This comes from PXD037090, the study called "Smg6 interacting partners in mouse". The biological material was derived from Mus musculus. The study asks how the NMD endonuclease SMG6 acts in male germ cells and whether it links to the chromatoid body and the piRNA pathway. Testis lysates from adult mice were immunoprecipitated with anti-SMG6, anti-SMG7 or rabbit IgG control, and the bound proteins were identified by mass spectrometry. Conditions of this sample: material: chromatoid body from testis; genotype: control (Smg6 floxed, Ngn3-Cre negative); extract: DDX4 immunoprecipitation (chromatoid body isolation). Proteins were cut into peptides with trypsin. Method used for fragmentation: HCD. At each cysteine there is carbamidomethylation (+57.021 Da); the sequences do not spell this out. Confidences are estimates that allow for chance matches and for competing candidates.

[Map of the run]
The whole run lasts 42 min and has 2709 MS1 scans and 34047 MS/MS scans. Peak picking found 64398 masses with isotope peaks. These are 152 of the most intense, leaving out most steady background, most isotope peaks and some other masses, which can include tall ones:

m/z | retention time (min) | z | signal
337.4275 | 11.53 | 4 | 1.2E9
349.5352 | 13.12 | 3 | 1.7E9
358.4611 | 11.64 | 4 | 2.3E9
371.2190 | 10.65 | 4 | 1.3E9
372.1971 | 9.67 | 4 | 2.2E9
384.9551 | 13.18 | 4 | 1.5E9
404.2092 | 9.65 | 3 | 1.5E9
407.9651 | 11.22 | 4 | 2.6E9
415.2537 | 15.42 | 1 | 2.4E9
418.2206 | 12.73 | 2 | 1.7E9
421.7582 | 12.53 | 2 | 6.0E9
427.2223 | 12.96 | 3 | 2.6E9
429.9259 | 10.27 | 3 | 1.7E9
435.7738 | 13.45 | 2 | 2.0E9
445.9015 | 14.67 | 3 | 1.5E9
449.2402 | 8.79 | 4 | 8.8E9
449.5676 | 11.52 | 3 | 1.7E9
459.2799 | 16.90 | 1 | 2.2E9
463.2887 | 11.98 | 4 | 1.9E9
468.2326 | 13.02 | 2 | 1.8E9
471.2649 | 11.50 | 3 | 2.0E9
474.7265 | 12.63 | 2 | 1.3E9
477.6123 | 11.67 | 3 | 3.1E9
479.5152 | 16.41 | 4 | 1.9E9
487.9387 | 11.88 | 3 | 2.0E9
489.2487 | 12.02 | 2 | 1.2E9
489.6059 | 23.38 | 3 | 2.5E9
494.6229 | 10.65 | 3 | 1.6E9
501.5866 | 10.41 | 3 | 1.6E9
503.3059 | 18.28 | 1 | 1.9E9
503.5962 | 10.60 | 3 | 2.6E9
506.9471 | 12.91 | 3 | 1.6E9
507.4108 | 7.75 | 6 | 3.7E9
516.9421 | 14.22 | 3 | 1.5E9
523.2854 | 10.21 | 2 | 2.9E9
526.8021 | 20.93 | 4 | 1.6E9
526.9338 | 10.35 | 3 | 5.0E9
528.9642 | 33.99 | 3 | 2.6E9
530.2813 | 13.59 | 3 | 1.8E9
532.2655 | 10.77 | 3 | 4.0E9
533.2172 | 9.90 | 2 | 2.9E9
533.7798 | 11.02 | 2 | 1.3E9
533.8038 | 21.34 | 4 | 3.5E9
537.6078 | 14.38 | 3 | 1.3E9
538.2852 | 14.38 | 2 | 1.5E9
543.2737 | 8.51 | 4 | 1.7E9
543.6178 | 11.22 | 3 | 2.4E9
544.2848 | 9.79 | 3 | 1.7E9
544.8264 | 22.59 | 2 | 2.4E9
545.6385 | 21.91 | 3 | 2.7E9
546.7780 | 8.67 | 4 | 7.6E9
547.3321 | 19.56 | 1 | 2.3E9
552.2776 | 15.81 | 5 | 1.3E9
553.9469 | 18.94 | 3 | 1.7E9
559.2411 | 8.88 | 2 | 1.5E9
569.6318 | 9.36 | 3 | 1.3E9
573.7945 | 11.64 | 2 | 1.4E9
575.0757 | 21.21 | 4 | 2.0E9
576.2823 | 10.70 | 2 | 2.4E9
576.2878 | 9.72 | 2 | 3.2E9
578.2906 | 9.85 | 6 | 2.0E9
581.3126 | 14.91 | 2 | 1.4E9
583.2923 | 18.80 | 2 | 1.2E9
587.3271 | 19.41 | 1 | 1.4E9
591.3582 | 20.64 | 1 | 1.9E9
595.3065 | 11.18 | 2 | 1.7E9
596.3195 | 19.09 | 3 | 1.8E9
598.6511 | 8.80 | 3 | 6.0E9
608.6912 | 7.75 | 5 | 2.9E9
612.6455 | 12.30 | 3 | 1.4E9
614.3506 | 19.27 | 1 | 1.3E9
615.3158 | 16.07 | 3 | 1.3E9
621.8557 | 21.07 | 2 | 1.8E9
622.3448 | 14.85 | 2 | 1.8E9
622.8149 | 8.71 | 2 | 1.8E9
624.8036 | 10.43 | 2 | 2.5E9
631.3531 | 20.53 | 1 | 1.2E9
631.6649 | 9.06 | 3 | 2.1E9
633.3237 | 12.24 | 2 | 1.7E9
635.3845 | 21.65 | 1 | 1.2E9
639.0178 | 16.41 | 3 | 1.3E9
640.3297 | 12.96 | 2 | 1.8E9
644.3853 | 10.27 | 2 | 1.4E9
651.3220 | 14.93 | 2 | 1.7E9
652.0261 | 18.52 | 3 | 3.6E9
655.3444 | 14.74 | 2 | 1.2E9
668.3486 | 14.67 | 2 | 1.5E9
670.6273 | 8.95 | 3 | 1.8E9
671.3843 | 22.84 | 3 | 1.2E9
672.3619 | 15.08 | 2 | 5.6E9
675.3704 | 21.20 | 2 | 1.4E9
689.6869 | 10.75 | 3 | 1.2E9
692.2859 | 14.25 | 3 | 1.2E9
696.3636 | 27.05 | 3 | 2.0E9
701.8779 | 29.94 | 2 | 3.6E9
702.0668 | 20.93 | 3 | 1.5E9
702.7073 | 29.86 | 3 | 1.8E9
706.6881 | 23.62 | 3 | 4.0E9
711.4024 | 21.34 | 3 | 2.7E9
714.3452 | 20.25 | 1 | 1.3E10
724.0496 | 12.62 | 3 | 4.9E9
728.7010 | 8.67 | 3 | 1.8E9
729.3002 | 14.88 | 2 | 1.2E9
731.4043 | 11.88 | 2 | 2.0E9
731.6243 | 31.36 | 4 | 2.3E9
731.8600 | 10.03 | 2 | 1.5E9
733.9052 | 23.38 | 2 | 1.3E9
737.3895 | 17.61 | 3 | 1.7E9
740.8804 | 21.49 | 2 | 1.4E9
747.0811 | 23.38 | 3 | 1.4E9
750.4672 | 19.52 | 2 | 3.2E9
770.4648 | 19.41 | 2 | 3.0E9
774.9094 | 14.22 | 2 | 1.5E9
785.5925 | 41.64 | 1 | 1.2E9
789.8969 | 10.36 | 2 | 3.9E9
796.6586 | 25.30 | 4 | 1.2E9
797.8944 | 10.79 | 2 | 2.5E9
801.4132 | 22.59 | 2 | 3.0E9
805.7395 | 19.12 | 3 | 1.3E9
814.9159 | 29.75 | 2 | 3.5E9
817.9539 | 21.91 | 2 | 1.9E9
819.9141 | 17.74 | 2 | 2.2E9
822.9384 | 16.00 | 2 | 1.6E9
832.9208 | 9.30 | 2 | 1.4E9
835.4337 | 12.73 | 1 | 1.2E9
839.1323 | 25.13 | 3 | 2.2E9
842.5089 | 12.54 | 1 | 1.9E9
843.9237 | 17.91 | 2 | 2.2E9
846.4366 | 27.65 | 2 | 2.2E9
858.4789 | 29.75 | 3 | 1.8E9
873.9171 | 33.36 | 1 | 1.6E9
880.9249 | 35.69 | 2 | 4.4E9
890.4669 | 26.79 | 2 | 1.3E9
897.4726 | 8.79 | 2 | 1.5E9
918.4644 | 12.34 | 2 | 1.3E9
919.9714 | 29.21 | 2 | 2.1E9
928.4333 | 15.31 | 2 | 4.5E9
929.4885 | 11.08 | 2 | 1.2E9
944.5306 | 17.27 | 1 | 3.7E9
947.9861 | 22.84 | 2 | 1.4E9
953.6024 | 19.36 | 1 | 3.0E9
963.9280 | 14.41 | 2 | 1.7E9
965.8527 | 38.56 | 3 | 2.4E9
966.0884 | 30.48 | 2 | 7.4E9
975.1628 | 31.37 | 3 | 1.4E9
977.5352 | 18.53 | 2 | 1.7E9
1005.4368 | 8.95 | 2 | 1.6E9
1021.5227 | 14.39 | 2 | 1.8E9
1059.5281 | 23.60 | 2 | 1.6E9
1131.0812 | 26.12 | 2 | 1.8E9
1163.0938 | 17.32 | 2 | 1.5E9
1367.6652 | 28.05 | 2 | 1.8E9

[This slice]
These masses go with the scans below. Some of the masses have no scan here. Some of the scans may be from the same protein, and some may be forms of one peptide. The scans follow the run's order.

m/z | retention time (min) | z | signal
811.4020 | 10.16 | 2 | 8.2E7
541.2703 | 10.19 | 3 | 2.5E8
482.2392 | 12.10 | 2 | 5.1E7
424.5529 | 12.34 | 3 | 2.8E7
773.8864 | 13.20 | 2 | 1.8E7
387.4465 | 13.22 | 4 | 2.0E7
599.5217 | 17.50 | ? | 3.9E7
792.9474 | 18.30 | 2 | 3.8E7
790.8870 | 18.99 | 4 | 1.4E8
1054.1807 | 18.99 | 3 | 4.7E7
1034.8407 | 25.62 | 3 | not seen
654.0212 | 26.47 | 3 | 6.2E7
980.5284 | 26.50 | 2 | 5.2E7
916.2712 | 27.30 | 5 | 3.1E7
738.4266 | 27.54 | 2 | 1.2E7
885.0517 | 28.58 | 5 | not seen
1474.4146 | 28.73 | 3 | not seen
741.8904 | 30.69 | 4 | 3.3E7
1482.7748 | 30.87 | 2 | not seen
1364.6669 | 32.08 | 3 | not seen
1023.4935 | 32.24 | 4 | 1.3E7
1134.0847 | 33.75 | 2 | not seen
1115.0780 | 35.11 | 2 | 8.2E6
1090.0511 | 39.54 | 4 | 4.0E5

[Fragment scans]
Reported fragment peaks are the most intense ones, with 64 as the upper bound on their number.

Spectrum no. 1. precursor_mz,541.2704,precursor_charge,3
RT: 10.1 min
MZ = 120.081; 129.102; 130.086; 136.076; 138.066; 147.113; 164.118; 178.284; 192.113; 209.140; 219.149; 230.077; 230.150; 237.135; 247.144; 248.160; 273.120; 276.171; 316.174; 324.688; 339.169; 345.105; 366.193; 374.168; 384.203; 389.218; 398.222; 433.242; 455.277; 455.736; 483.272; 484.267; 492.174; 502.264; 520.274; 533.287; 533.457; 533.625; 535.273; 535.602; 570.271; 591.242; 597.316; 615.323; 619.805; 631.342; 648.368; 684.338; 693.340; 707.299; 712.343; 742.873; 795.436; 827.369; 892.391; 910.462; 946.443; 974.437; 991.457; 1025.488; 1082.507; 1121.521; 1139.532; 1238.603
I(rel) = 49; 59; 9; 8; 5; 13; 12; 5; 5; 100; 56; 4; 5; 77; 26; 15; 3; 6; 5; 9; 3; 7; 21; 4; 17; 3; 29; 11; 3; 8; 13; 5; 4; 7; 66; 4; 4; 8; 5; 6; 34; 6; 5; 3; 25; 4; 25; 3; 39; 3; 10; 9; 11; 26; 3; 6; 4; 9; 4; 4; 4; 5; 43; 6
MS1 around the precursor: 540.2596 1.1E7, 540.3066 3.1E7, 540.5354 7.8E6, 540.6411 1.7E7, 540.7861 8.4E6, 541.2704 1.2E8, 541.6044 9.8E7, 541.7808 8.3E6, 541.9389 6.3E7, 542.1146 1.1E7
Interpretation: HVFVGGDDFKSGQTK (99%)
Annotation: y1 147.113, y2 248.160, y4 433.242, y5 520.274, y6 648.368, y6 2+ 324.688, y7 795.436, y7 2+ 398.222, y8 910.462, y8 2+ 455.736, y9 1025.488, y10 1082.507, y11 1139.532, y11 2+ 570.271, y12 1238.603, y12 2+ 619.805, y13 2+ 693.340, y14 2+ 742.873, b2 237.135, b3 384.203, b4 483.272, b6 597.316, b7 712.343, b8 827.369, b9 974.437, y1-H2O 129.102, y1-NH3 130.086, y2-H2O 230.150, y5-H2O 502.264, y6-NH3 631.342, y6-NH3 2+ 316.174, y7-H2O 2+ 389.218, y11-H2O 1121.521, y13-H2O 2+ 684.338, b3-H2O 366.193, a2 209.140, a4 455.277, a9 946.443, precursor-H2O 3+ 535.273, internal VF-CO 219.149, internal GGD 230.077, internal VF 247.144, internal SGQ 273.120, internal FK 276.171, internal GGDD 345.105, internal SGQT 374.168, Imm-F 120.081, precursor-H2O 3+ M+1 535.602

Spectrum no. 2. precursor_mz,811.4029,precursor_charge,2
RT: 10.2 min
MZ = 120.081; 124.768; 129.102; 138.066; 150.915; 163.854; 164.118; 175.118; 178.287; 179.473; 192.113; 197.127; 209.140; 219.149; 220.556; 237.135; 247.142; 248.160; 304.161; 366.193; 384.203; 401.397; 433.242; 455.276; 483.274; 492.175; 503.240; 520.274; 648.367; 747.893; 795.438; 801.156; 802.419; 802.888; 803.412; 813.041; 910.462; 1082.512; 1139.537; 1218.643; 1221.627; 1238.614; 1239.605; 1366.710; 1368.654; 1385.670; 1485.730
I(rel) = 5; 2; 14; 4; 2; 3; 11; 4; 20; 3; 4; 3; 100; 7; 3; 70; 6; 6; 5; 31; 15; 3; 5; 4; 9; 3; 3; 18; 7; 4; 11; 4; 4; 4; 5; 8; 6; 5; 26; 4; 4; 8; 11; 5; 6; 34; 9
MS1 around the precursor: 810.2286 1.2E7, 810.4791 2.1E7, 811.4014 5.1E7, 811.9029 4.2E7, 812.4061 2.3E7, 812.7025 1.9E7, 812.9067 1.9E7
Same neutral mass as scan 1, in a different charge state and at about the same time. Recurring here: that scan's y4, y5, y6, y7, y8, y10, y11 and y12.
Interpretation: HVFVGGDDFKSGQTK (99%)
Annotation: y2 248.160, y4 433.242, y5 520.274, y6 648.367, y7 795.438, y8 910.462, y10 1082.512, y11 1139.537, y12 1238.614, y13 1385.670, b2 237.135, b3 384.203, b4 483.274, y1-H2O 129.102, y13-NH3 1368.654, b3-H2O 366.193, a2 209.140, a4 455.276, precursor-NH3 2+ 802.888, internal VF-CO 219.149, internal VF 247.142, Imm-F 120.081

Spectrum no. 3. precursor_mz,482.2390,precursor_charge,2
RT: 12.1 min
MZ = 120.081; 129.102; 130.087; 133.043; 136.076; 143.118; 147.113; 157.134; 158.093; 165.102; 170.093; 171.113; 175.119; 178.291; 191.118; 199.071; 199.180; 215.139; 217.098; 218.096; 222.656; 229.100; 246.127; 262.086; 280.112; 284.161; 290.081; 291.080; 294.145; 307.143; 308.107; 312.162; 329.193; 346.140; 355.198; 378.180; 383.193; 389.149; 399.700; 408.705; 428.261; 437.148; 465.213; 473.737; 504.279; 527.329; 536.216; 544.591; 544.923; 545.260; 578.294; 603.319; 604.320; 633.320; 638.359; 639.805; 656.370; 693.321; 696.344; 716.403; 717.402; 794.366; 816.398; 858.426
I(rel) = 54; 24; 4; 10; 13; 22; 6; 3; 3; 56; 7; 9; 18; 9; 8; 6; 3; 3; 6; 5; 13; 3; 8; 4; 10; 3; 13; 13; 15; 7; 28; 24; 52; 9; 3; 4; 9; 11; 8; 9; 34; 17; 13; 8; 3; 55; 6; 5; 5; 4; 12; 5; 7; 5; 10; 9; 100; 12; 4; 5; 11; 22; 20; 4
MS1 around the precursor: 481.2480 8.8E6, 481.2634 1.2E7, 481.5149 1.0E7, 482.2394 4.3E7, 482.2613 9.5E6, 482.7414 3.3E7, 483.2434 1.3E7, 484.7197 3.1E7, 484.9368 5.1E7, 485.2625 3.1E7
Interpretation: FCEVVPGR (99%)
Annotation: y1 175.119, y3 329.193, y4 428.261, y5 527.329, y6 656.370, y7 816.398, y7 2+ 408.705, b2 308.107, b3 437.148, b4 536.216, y1-NH3 158.093, y3-NH3 312.162, y6-H2O 638.359, y7-H2O 2+ 399.700, a2 280.112, internal CE-CO 262.086, internal CE 290.081, internal CEV 389.149, Imm-F 120.081, Imm-C(cam) 133.043

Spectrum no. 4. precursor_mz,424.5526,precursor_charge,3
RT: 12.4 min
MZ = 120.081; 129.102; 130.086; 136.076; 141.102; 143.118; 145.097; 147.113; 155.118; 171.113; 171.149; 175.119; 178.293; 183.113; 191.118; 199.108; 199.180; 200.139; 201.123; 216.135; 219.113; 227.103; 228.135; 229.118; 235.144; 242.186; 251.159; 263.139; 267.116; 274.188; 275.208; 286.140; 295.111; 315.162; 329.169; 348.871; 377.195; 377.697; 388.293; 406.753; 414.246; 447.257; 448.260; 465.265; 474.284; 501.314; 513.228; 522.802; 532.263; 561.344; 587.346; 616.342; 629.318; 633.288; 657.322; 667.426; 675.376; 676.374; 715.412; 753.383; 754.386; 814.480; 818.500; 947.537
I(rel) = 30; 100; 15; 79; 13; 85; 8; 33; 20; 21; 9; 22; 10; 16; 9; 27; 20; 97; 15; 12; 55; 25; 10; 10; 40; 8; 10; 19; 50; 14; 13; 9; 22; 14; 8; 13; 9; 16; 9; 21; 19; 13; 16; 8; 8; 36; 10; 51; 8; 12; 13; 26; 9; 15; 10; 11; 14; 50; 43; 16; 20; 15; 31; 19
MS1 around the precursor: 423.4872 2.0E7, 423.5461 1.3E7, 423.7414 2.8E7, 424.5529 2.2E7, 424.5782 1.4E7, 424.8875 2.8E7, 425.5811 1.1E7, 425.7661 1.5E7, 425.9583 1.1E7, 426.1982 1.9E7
Interpretation: YMYVVDTRPK (99%)
Annotation: y1 147.113, y4 501.314, y4 2+ 251.159, y5 616.342, y6 715.412, y7 814.480, b2 295.111, y1-H2O 129.102, y1-NH3 130.086, a2 267.116, Imm-Y 136.076

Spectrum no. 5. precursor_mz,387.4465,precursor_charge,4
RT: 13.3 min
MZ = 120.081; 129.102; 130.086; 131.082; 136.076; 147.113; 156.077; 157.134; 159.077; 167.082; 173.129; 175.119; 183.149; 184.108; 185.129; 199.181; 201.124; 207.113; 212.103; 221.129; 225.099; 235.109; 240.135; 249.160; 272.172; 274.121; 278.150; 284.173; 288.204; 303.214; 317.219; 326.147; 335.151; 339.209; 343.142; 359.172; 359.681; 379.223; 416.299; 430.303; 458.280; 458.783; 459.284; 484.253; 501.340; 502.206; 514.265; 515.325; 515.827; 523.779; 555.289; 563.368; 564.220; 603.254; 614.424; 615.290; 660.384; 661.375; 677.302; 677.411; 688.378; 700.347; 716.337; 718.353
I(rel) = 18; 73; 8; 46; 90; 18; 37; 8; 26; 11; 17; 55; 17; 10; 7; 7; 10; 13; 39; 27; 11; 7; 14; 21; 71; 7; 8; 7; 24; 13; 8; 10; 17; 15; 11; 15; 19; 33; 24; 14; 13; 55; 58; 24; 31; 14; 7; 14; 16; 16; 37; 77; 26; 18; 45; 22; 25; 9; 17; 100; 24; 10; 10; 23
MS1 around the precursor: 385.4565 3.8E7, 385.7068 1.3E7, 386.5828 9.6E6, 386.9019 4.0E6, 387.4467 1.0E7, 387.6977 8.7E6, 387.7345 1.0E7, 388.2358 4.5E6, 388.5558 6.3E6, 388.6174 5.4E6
Interpretation: TSHYNILYAAEKH (99%)
Annotation: y1 156.077, y2 284.173, y3 2+ 207.113, y4 484.253, y5 555.289, y5 2+ 278.150, y6 718.353, y6 2+ 359.681, b3 326.147, b5 603.254, b6 716.337, y6-H2O 700.347, Imm-Y 136.076

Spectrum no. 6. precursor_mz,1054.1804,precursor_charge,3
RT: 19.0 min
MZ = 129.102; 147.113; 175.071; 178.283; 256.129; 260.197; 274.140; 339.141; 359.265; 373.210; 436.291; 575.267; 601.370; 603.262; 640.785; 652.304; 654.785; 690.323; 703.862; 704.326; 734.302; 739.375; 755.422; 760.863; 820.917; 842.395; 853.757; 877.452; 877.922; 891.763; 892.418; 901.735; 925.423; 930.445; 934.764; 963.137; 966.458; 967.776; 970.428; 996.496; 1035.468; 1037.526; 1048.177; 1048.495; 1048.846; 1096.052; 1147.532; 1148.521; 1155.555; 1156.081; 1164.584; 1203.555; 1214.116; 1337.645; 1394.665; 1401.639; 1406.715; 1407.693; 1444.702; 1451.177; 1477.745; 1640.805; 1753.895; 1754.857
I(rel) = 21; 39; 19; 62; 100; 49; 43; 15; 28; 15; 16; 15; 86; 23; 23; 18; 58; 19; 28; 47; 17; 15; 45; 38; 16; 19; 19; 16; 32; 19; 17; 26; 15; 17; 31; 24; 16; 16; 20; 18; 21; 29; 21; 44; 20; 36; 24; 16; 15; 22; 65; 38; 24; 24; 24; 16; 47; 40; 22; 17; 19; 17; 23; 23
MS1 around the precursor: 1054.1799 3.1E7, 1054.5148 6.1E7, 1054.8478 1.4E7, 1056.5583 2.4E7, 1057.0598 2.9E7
Interpretation: SSVVDDMVHSNHVLYAPGERPDHCVVIK (99%)
Annotation: y1 147.113, y2 260.197, y3 359.265, y6 755.422, y12 1406.715, y12 2+ 703.862, y13 1477.745, y13 2+ 739.375, y14 1640.805, y14 2+ 820.917, y15 1753.895, y15 2+ 877.452, y19 2+ 1096.052, y20 2+ 1164.584, y21 2+ 1214.116, y24 2+ 1394.665, y25 3+ 963.137, b2 175.071, b3 274.140, b4 373.210, b6 603.262, b7 734.302, b9 970.428, b12 2+ 654.785, b13 2+ 704.326, b14 2+ 760.863, b15 2+ 842.395, b16 2+ 877.922, b22 2+ 1203.555, b25 2+ 1401.639, b26 2+ 1451.177, y1-H2O 129.102, y20-NH3 2+ 1156.081, b3-H2O 256.129, a6 575.267, precursor-H2O 3+ 1048.177, precursor-NH3 3+ 1048.495, internal HSN 339.141, internal PGERPD 652.304

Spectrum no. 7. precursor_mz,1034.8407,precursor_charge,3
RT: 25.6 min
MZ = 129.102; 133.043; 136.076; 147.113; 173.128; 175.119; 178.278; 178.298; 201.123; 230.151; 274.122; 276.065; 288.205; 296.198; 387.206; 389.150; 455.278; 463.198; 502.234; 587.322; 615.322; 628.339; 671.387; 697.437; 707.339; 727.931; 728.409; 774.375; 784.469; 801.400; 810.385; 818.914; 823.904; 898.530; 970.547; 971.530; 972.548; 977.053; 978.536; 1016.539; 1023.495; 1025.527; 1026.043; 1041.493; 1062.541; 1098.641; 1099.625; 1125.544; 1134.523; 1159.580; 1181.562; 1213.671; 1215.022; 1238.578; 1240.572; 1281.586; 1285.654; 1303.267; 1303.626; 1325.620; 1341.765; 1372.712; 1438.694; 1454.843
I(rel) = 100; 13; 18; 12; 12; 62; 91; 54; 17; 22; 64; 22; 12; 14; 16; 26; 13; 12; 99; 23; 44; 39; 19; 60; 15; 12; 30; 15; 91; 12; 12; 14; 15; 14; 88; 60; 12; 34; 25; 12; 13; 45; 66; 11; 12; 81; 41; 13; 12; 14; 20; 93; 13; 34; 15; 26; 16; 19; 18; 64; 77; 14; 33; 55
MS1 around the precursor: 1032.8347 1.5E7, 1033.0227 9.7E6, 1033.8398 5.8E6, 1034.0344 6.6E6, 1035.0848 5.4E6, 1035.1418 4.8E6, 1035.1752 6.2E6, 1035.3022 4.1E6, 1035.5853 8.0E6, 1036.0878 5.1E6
Interpretation: unassigned

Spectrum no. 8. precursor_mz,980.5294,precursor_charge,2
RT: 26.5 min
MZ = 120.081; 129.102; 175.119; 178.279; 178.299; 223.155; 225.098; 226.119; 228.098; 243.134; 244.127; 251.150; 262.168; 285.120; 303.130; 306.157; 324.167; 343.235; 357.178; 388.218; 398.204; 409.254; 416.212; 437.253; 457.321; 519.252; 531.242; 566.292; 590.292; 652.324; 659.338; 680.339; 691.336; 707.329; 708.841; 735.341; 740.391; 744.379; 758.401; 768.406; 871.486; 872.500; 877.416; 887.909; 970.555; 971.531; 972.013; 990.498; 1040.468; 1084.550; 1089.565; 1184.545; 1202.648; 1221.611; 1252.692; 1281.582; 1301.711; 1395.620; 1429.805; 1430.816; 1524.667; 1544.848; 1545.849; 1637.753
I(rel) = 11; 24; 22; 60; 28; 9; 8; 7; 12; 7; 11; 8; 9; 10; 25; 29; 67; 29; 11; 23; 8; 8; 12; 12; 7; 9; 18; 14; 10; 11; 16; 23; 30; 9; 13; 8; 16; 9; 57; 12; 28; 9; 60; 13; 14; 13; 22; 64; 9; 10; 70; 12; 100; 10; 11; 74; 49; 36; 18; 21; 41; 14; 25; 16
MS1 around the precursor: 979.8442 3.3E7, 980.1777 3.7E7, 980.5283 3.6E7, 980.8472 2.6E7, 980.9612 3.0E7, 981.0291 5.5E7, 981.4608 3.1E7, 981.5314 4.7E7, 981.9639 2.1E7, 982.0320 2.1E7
Interpretation: SSAGLDKVIVLWTANTER (99%)
Annotation: y1 175.119, y4 519.252, y5 590.292, y6 691.336, y7 877.416, y8 990.498, y9 1089.565, y10 1202.648, y11 1301.711, y12 1429.805, y13 1544.848, b4 303.130, b5 416.212, b6 531.242, b7 659.338, b8 758.401, b9 871.486, b10 970.555, b3-H2O 228.098, b4-H2O 285.120, b5-H2O 398.204, b8-H2O 740.391, b12-NH3 1252.692, a5 388.218, precursor-H2O 2+ 971.531, precursor-NH3 2+ 972.013, internal DK 244.127, internal AGLD 357.178, y12 M+1 1430.816, y13 M+1 1545.849
Probable co-eluting peptide: VSHIENPGSFWCQLMR, 2+, precursor 980.96. Ions: y2 306.157, b3 324.167, b4 437.253, b5 566.292, b6 680.339, y5 707.329, y10 1281.582, y11 1395.620, y12 1524.667, y13 1637.753

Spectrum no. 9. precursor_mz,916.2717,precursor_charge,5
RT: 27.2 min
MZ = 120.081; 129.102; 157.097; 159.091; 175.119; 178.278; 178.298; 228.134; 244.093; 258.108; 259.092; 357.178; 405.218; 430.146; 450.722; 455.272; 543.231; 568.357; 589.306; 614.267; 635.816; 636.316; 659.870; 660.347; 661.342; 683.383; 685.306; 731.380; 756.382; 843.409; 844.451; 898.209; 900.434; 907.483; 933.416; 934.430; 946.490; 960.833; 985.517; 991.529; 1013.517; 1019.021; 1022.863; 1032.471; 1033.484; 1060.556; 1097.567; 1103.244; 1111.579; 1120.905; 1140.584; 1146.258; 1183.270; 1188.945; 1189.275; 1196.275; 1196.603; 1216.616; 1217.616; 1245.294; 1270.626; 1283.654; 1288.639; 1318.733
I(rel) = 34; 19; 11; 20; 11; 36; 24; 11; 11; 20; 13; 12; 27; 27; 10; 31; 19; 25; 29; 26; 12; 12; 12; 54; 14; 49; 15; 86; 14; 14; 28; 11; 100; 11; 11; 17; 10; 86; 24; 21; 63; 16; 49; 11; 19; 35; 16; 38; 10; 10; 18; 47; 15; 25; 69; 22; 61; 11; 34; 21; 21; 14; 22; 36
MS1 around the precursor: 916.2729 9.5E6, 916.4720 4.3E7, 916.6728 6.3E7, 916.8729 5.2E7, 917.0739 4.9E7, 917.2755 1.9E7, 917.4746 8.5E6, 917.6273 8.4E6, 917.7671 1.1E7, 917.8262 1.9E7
Interpretation: RAQVLDCGLQEQLWPHMESLRPRPSVYIPEFIAANQTAR (99%)
Annotation: y1 175.119, y5 589.306, y6 660.347, y7 731.380, y9 991.529, y11 1217.616, y25 3+ 960.833, y26 3+ 1022.863, y27 3+ 1060.556, y28 3+ 1103.244, y29 3+ 1146.258, y30 3+ 1188.945, b4 455.272, b5 568.357, b6 683.383, b7 843.409, b8 900.434, b8 2+ 450.722, b9 1013.517, b11 1270.626, b11 2+ 635.816, b13 2+ 756.382, b28 3+ 1120.905, b30 3+ 1196.275, b31 3+ 1245.294, internal QV 228.134, internal QE 258.108, Imm-F 120.081, Imm-W 159.091, b11 2+ M+1 636.316, y30 3+ M+1 1189.275, b30 3+ M+1 1196.603

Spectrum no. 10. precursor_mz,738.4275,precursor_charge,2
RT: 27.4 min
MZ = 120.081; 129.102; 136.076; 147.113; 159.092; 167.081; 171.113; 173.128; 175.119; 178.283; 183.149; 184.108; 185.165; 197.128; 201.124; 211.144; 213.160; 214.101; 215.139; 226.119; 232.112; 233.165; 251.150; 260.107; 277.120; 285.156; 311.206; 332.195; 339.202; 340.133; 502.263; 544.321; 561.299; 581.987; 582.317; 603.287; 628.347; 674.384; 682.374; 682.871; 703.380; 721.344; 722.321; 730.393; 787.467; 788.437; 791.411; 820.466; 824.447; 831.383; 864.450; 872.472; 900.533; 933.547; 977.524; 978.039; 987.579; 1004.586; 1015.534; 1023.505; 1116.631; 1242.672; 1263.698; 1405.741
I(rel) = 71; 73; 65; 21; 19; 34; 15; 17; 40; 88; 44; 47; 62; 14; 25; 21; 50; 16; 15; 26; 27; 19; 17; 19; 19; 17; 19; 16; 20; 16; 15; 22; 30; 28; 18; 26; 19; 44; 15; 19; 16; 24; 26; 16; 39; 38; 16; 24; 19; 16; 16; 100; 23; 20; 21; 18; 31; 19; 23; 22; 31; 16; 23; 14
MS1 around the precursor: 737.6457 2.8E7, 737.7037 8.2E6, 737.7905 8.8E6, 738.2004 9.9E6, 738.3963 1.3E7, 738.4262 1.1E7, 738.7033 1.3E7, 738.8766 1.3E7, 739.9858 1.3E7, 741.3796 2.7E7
Interpretation: VLFESLLLTQGGAK (99%)
Annotation: y1 147.113, y4 332.195, y6 561.299, y7 674.384, y8 787.467, y10 987.579, y11 1116.631, y12 1263.698, b2 213.160, y1-H2O 129.102, y2-NH3 201.124, a2 185.165, Imm-F 120.081

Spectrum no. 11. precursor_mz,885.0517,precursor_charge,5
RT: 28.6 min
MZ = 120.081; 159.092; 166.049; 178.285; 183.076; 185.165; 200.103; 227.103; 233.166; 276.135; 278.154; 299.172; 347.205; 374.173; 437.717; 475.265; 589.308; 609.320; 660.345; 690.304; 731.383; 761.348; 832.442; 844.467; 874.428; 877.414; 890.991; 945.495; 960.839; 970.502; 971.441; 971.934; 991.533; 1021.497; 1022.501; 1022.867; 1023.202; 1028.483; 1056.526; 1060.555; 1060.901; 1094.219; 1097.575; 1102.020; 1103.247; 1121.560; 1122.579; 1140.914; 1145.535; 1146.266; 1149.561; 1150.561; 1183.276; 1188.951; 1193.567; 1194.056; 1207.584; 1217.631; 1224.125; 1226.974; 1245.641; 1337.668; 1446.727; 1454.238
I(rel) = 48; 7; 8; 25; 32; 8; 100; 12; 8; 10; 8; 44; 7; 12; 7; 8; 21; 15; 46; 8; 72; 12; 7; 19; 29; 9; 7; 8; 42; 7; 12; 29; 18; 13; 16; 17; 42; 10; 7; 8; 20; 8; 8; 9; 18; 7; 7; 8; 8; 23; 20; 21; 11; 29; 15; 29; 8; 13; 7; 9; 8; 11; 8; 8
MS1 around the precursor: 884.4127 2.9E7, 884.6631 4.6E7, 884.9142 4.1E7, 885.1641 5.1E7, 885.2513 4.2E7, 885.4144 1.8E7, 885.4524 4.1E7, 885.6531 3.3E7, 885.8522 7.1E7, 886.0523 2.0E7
Against scan 9, this peptide measures about 156.10 Da lighter. Recurring here: scan 9's y9, y11, y25 3+, y26 3+, y27 3+, y28 3+, y29 3+ and y30 3+. Moved by the same mass: scan 9's b4 to 299.172 (b3 here).
Interpretation: AQVLDCGLQEQLWPHMESLRPRPSVYIPEFIAANQTAR (90%)
Annotation: y3 347.205, y4 475.265, y5 589.308, y6 660.345, y7 731.383, y8 844.467, y9 991.533, y11 1217.631, y11 2+ 609.320, y25 3+ 960.839, y26 3+ 1022.867, y27 3+ 1060.555, y28 3+ 1103.247, y29 3+ 1146.266, y30 3+ 1188.951, y32 3+ 1245.641, b2 200.103, b3 299.172, b2-NH3 183.076, b12-H2O 1337.668, internal PE 227.103, internal PEF 374.173, Imm-F 120.081, Imm-W 159.092, y26 3+ M+1 1023.202
Probable co-eluting peptide: FRCPEALFQPSFLGMESCGIHETTFNSIMK, 4+, precursor 884.41. Ions: y2 278.154, b5 690.304, b6 761.348, b7 874.428, b8 1021.497, b9 1149.561, y10 1207.584

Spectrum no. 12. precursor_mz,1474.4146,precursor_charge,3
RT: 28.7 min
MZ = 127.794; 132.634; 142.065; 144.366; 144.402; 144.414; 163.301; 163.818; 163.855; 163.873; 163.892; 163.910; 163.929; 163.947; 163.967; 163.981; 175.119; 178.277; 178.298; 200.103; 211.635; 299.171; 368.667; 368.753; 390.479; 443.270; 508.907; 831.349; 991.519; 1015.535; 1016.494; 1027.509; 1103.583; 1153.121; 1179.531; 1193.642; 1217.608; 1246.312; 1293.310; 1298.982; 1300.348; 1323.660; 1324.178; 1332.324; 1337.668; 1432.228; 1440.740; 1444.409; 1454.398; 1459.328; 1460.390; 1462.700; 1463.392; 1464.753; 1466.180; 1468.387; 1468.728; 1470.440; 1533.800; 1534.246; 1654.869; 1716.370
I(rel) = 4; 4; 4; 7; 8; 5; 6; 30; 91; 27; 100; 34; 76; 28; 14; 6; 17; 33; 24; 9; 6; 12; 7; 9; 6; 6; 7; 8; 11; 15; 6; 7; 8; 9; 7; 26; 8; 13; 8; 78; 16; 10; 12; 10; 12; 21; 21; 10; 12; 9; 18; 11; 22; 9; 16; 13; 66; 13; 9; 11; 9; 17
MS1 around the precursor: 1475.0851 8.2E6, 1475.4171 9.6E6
Same neutral mass as scan 11, in a different charge state and at about the same time. Shared peaks include scan 11's b2, b3, y9 and y11.
Interpretation: AQVLDCGLQEQLWPHMESLRPRPSVYIPEFIAANQTAR (90%)
Annotation: y1 175.119, y9 991.519, y11 1217.608, y18 2+ 1015.535, y21 2+ 1193.642, y25 2+ 1440.740, y26 2+ 1533.800, b2 200.103, b3 299.171, b25 2+ 1464.753, y25-NH3 2+ 1432.228, b12-H2O 1337.668, precursor-H2O 3+ 1468.387, precursor-NH3 3+ 1468.728

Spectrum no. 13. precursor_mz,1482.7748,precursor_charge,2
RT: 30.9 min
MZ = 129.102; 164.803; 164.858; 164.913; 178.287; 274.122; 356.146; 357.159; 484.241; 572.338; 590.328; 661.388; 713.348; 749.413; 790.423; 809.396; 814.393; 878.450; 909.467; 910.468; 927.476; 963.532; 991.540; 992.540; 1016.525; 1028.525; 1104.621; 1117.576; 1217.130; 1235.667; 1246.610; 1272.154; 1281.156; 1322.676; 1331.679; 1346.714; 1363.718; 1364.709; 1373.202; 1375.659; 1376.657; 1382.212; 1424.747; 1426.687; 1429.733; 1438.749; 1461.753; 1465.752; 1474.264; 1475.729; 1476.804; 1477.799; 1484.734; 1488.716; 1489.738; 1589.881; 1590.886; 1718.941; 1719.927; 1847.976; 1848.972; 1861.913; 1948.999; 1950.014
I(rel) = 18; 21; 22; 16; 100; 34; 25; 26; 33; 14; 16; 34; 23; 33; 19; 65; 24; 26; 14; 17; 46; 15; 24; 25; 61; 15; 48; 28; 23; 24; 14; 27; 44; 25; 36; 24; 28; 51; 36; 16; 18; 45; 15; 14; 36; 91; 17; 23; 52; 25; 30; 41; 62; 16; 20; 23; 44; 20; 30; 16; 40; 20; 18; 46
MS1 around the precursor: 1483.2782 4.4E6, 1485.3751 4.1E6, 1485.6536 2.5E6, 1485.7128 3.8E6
Interpretation: ICKPLHELIMQLLEETPEEKQTTIA (99%)
Annotation: y6 661.388, y7 790.423, y9 1016.525, y10 1117.576, y11 1246.610, y12 1375.659, y13 1488.716, b2 274.122, b6 749.413, b7 878.450, b8 991.540, b9 1104.621, b10 1235.667, b11 1363.718, b12 1476.804, b13 1589.881, b14 1718.941, b15 1847.976, b16 1948.999, b11-NH3 1346.714, b21-NH3 2+ 1272.154, b22-NH3 2+ 1322.676, b23-NH3 2+ 1373.202, b24-NH3 2+ 1429.733, precursor-NH3 2+ 1474.264, internal PEE 356.146, internal PEEK 484.241, internal PLHEL 590.328, internal PEEKQT 713.348, b8 M+1 992.540, y12 M+1 1376.657, b12 M+1 1477.799, b13 M+1 1590.886

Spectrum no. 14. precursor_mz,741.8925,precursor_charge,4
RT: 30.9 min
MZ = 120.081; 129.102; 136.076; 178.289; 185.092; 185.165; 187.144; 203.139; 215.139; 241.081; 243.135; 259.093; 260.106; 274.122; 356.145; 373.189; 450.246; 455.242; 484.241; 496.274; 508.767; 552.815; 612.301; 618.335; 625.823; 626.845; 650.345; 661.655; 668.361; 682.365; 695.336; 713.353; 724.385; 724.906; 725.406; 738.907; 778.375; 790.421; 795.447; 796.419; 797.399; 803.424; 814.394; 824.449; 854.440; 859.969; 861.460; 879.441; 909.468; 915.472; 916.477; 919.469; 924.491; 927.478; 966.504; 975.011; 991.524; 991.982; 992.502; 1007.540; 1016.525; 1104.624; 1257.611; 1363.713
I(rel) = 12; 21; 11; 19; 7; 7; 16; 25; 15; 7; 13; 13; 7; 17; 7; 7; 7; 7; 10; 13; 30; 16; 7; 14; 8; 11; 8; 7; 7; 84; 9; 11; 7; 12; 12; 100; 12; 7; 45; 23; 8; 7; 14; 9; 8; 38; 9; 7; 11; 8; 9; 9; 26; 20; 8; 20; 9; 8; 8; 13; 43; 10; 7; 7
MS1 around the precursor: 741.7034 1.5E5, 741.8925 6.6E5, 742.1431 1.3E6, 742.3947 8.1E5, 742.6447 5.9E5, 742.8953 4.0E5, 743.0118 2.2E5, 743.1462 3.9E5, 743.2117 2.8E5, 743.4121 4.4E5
The same neutral mass as scan 13, in a different charge state and at about the same time. Recurring here: that scan's b2, b9, b11, y7 and y9.
Interpretation: ICKPLHELIMQLLEETPEEKQTTIA (99%)
Annotation: y2 203.139, y7 790.421, y8 919.469, y9 1016.525, y9 2+ 508.767, b2 274.122, b8 2+ 496.274, b9 1104.624, b9 2+ 552.815, b10 2+ 618.335, b11 1363.713, b11 2+ 682.365, b11 3+ 455.242, b12 2+ 738.907, b13 2+ 795.447, b14 2+ 859.969, b15 2+ 924.491, b16 2+ 975.011, b16 3+ 650.345, b16-NH3 2+ 966.504, internal TI-CO 187.144, internal TI 215.139, internal EE-H2O 241.081, internal EL 243.135, internal EE 259.093, internal MQ 260.106, internal PEE 356.145, internal IMQ 373.189, internal PEEK 484.241, internal PEEKQ 612.301

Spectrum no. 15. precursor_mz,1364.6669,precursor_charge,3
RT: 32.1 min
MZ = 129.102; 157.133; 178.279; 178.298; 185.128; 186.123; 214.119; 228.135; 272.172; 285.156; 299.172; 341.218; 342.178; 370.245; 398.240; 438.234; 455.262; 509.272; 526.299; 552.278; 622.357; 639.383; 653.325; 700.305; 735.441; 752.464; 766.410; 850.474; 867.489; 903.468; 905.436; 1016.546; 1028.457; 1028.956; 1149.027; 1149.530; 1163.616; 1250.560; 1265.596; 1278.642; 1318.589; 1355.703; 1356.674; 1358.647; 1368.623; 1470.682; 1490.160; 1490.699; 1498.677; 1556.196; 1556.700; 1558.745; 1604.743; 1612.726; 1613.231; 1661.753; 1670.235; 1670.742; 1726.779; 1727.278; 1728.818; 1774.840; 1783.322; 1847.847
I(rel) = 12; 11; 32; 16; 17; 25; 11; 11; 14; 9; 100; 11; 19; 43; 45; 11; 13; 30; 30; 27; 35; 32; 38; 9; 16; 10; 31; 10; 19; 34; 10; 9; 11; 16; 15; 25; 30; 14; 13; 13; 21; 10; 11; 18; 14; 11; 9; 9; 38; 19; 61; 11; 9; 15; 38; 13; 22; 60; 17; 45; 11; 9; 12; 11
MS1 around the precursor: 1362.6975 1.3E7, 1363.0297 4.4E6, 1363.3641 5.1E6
Interpretation: LANVQLLDIDGGFVHSDGAISCHDMFDFLHLTGGGYAK picked at isotope +1 (90%)
Annotation: y4 438.234, y6 552.278, y7 653.325, y8 766.410, y9 903.468, y10 1016.546, y11 1163.616, y12 1278.642, y18 2+ 1028.457, y21 2+ 1149.027, y24 2+ 1318.589, y28 2+ 1498.677, y29 2+ 1556.196, y30 2+ 1612.726, y31 2+ 1670.235, y32 2+ 1726.779, y33 2+ 1783.322, b2 185.128, b3 299.172, b4 398.240, b5 526.299, b6 639.383, b7 752.464, b8 867.489, y1-H2O 129.102, y28-NH3 2+ 1490.160, y31-NH3 2+ 1661.753, b5-NH3 509.272, b6-NH3 622.357, b7-NH3 735.441, b8-NH3 850.474, a2 157.133, a4 370.245, precursor-NH3 3+ 1358.647, internal NV-CO 186.123, internal NV 214.119, internal VQ 228.135, internal ANV 285.156, internal VQL 341.218, internal NVQ 342.178, internal NVQL 455.262, y18 2+ M+1 1028.956, y21 2+ M+1 1149.530, y29 2+ M+1 1556.700, y30 2+ M+1 1613.231, y31 2+ M+1 1670.742, y32 2+ M+1 1727.278

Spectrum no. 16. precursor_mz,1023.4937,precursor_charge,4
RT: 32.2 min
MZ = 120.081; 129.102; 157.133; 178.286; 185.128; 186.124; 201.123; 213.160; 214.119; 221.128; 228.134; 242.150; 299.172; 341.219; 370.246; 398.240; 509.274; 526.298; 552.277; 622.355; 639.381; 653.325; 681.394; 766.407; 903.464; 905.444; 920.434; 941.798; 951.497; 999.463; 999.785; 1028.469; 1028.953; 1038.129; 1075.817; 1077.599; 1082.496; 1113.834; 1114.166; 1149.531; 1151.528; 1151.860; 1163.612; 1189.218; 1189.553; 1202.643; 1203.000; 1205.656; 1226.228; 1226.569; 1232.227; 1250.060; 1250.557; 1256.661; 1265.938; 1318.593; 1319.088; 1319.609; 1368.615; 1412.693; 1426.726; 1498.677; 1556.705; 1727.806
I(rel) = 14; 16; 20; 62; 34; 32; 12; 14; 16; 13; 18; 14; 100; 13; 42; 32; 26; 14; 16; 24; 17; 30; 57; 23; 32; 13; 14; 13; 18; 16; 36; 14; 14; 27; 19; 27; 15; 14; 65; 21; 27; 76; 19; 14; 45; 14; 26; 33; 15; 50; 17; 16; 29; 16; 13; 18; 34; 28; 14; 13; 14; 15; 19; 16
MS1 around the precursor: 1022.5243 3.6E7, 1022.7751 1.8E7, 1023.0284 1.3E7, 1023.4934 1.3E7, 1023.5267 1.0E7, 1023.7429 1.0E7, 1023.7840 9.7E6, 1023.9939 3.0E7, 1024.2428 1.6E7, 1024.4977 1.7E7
Interpretation: LANVQLLDIDGGFVHSDGAISCHDMFDFLHLTGGGYAK (90%)
Annotation: y6 552.277, y7 653.325, y8 766.407, y9 903.464, y11 1163.612, y18 2+ 1028.469, y23 2+ 1250.060, y24 2+ 1318.593, y28 2+ 1498.677, y28 3+ 999.463, y31 3+ 1113.834, y32 3+ 1151.528, y33 3+ 1189.218, b2 185.128, b3 299.172, b4 398.240, b5 526.298, b6 639.381, y1-H2O 129.102, y2-NH3 201.123, b5-NH3 509.274, b6-NH3 622.355, b10-H2O 1077.599, a2 157.133, a4 370.246, internal GAI 242.150, internal VQL 341.219, Imm-F 120.081, y32 3+ M+1 1151.860, y33 3+ M+1 1189.553, y23 2+ M+1 1250.557, y24 2+ M+1 1319.088

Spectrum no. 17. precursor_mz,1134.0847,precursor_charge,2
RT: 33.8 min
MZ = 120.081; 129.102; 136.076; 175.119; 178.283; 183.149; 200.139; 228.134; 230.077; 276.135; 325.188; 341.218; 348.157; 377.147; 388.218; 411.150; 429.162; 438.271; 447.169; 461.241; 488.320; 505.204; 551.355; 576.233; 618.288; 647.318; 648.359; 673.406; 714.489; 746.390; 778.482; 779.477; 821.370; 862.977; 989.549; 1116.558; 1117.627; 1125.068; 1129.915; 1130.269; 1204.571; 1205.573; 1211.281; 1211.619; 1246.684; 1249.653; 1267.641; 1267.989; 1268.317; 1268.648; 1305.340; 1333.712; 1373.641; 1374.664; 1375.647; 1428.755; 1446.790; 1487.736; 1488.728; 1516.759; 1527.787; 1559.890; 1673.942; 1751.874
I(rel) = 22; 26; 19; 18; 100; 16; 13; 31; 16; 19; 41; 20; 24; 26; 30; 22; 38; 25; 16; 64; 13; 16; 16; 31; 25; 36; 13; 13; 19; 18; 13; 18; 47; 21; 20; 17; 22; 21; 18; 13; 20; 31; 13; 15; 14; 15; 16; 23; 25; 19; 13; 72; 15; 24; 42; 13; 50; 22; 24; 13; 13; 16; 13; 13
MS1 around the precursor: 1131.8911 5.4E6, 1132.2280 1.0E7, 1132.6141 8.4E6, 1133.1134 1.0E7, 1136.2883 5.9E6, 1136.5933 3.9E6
Interpretation: (ac)-SETSFNLISEKCDILSILR (99%)
Annotation: y1 175.119, y4 488.320, y6 714.489, y8 989.549, y9 1117.627, y10 1246.684, y11 1333.712, y12 1446.790, y13 1559.890, y14 1673.942, b4 447.169, b7 821.370, b4-H2O 429.162, b5-H2O 576.233, precursor-H2O 2+ 1125.068, internal NLI 341.218, Imm-F 120.081

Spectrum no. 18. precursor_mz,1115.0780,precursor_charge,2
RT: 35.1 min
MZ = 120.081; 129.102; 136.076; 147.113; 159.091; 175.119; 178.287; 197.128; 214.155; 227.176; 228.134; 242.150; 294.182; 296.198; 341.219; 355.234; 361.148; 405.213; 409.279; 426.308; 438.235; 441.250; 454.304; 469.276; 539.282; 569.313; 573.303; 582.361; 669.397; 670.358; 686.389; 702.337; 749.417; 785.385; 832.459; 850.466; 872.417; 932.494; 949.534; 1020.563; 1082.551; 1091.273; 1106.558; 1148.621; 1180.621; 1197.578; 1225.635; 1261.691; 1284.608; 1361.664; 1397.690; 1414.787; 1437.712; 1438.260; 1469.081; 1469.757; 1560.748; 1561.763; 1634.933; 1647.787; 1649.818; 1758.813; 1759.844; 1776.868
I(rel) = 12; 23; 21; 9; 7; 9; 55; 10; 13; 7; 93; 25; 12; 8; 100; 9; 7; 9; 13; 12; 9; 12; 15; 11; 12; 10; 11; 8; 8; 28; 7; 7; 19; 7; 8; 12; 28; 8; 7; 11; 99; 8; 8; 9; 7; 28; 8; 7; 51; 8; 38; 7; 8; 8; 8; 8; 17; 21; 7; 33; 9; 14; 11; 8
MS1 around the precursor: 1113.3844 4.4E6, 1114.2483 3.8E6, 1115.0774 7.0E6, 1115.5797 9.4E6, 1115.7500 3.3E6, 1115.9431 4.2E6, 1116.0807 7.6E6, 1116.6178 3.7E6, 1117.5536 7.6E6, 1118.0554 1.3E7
Interpretation: LNLLQSYLSDPISDTQFFK (99%)
Annotation: y1 147.113, y2 294.182, y3 441.250, y4 569.313, y5 670.358, y6 785.385, y7 872.417, y9 1082.551, y10 1197.578, y11 1284.608, y12 1397.690, y13 1560.748, y14 1647.787, b2 228.134, b3 341.219, b4 454.304, b5 582.361, b6 669.397, b7 832.459, y1-H2O 129.102, y15-NH3 1758.813, a4 426.308, precursor-NH3 2+ 1106.558, internal LQ-CO 214.155, internal LL 227.176, internal LQ 242.150, internal LLQ 355.234, internal NLLQ 469.276, Imm-F 120.081, Imm-Y 136.076, y13 M+1 1561.763

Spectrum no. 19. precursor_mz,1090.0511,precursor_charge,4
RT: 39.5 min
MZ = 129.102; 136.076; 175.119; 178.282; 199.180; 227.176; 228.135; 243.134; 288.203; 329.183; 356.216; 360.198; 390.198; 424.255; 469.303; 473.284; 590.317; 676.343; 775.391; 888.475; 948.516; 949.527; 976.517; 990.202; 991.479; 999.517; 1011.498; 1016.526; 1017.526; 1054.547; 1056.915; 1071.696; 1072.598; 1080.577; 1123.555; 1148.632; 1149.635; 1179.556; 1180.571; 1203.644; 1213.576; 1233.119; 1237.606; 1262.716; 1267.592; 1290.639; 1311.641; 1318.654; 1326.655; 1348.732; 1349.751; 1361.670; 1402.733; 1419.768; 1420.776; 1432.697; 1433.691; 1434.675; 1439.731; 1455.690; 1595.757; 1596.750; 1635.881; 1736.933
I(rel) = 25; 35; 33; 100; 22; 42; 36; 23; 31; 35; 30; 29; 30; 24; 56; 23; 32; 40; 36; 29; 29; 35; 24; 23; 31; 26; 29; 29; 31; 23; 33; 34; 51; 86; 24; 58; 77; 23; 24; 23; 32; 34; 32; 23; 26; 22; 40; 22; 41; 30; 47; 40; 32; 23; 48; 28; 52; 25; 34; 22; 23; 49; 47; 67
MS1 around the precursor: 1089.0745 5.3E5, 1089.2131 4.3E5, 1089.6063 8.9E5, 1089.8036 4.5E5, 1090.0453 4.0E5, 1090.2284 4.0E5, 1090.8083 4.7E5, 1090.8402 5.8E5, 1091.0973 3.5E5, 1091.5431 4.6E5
Interpretation: AAVQTFQNTYQVLAVTFNDTSDQIISGGIDNDIKVWDLR picked at isotope +1 (55%)
Annotation: y1 175.119, y2 288.203, y22 2+ 1237.606, y24 2+ 1361.670, Imm-Y 136.076

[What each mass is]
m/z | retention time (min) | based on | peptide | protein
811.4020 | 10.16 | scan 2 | HVFVGGDDFKSGQTK | Isyna1
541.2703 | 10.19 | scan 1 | HVFVGGDDFKSGQTK | Isyna1
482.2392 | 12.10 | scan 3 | FCEVVPGR | Isyna1
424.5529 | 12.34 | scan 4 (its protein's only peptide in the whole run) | YMYVVDTRPK | Mtmr6 (rests on one peptide)
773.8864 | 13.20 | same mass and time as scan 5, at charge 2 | TSHYNILYAAEKH | Otub2
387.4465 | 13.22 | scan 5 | TSHYNILYAAEKH | Otub2
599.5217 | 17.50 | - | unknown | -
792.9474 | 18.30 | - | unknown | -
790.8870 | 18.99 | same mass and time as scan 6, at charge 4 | SSVVDDMVHSNHVLYAPGERPDHCVVIK | Isyna1
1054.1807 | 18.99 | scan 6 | SSVVDDMVHSNHVLYAPGERPDHCVVIK | Isyna1
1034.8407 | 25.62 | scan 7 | unknown | -
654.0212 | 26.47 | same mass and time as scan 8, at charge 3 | SSAGLDKVIVLWTANTER | Isyna1
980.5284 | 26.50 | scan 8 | SSAGLDKVIVLWTANTER | Isyna1
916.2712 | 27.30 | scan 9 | RAQVLDCGLQEQLWPHMESLRPRPSVYIPEFIAANQTAR | Isyna1
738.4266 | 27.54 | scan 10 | VLFESLLLTQGGAK | Dnah12
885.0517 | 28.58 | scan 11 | AQVLDCGLQEQLWPHMESLRPRPSVYIPEFIAANQTAR | Isyna1
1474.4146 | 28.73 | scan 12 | AQVLDCGLQEQLWPHMESLRPRPSVYIPEFIAANQTAR | Isyna1
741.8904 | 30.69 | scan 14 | ICKPLHELIMQLLEETPEEKQTTIA | Pafah1b2
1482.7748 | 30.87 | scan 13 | ICKPLHELIMQLLEETPEEKQTTIA | Pafah1b2
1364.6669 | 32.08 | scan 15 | LANVQLLDIDGGFVHSDGAISCHDMFDFLHLTGGGYAK picked at isotope +1 | Pafah1b2
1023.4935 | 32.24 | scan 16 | LANVQLLDIDGGFVHSDGAISCHDMFDFLHLTGGGYAK | Pafah1b2
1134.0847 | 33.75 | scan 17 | (ac)-SETSFNLISEKCDILSILR | Otub2
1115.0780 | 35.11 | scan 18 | LNLLQSYLSDPISDTQFFK | Dnah12
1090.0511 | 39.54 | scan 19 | AAVQTFQNTYQVLAVTFNDTSDQIISGGIDNDIKVWDLR picked at isotope +1 (uncertain) | Snrnp40, if the peptide is right

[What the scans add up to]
- Scans 1, 2, 3, 6, 8, 9, 11 and 12: 6 peptides of Inositol-3-phosphate synthase 1 (Isyna1, Q9JHU9). These scans cover residues 153-191, 216-241, 296-310 and 357-384 of its 557 residues.
- Scans 5 and 17: 2 peptides of Ubiquitin thioesterase OTUB2 (Otub2, Q9CQX0). These scans cover residues 2-20 and 222-234 of its 234 residues.
- Scans 10 and 18: 2 peptides of Dynein axonemal heavy chain 12 (Dnah12, Q3V0Q1). These scans cover residues 2609-2627 and 2786-2799 of its 3086 residues.
- Scans 13, 14, 15 and 16: 2 peptides of Platelet-activating factor acetylhydrolase IB subunit alpha2 (Pafah1b2, Q61206). These scans cover residues 167-229 of its 229 residues.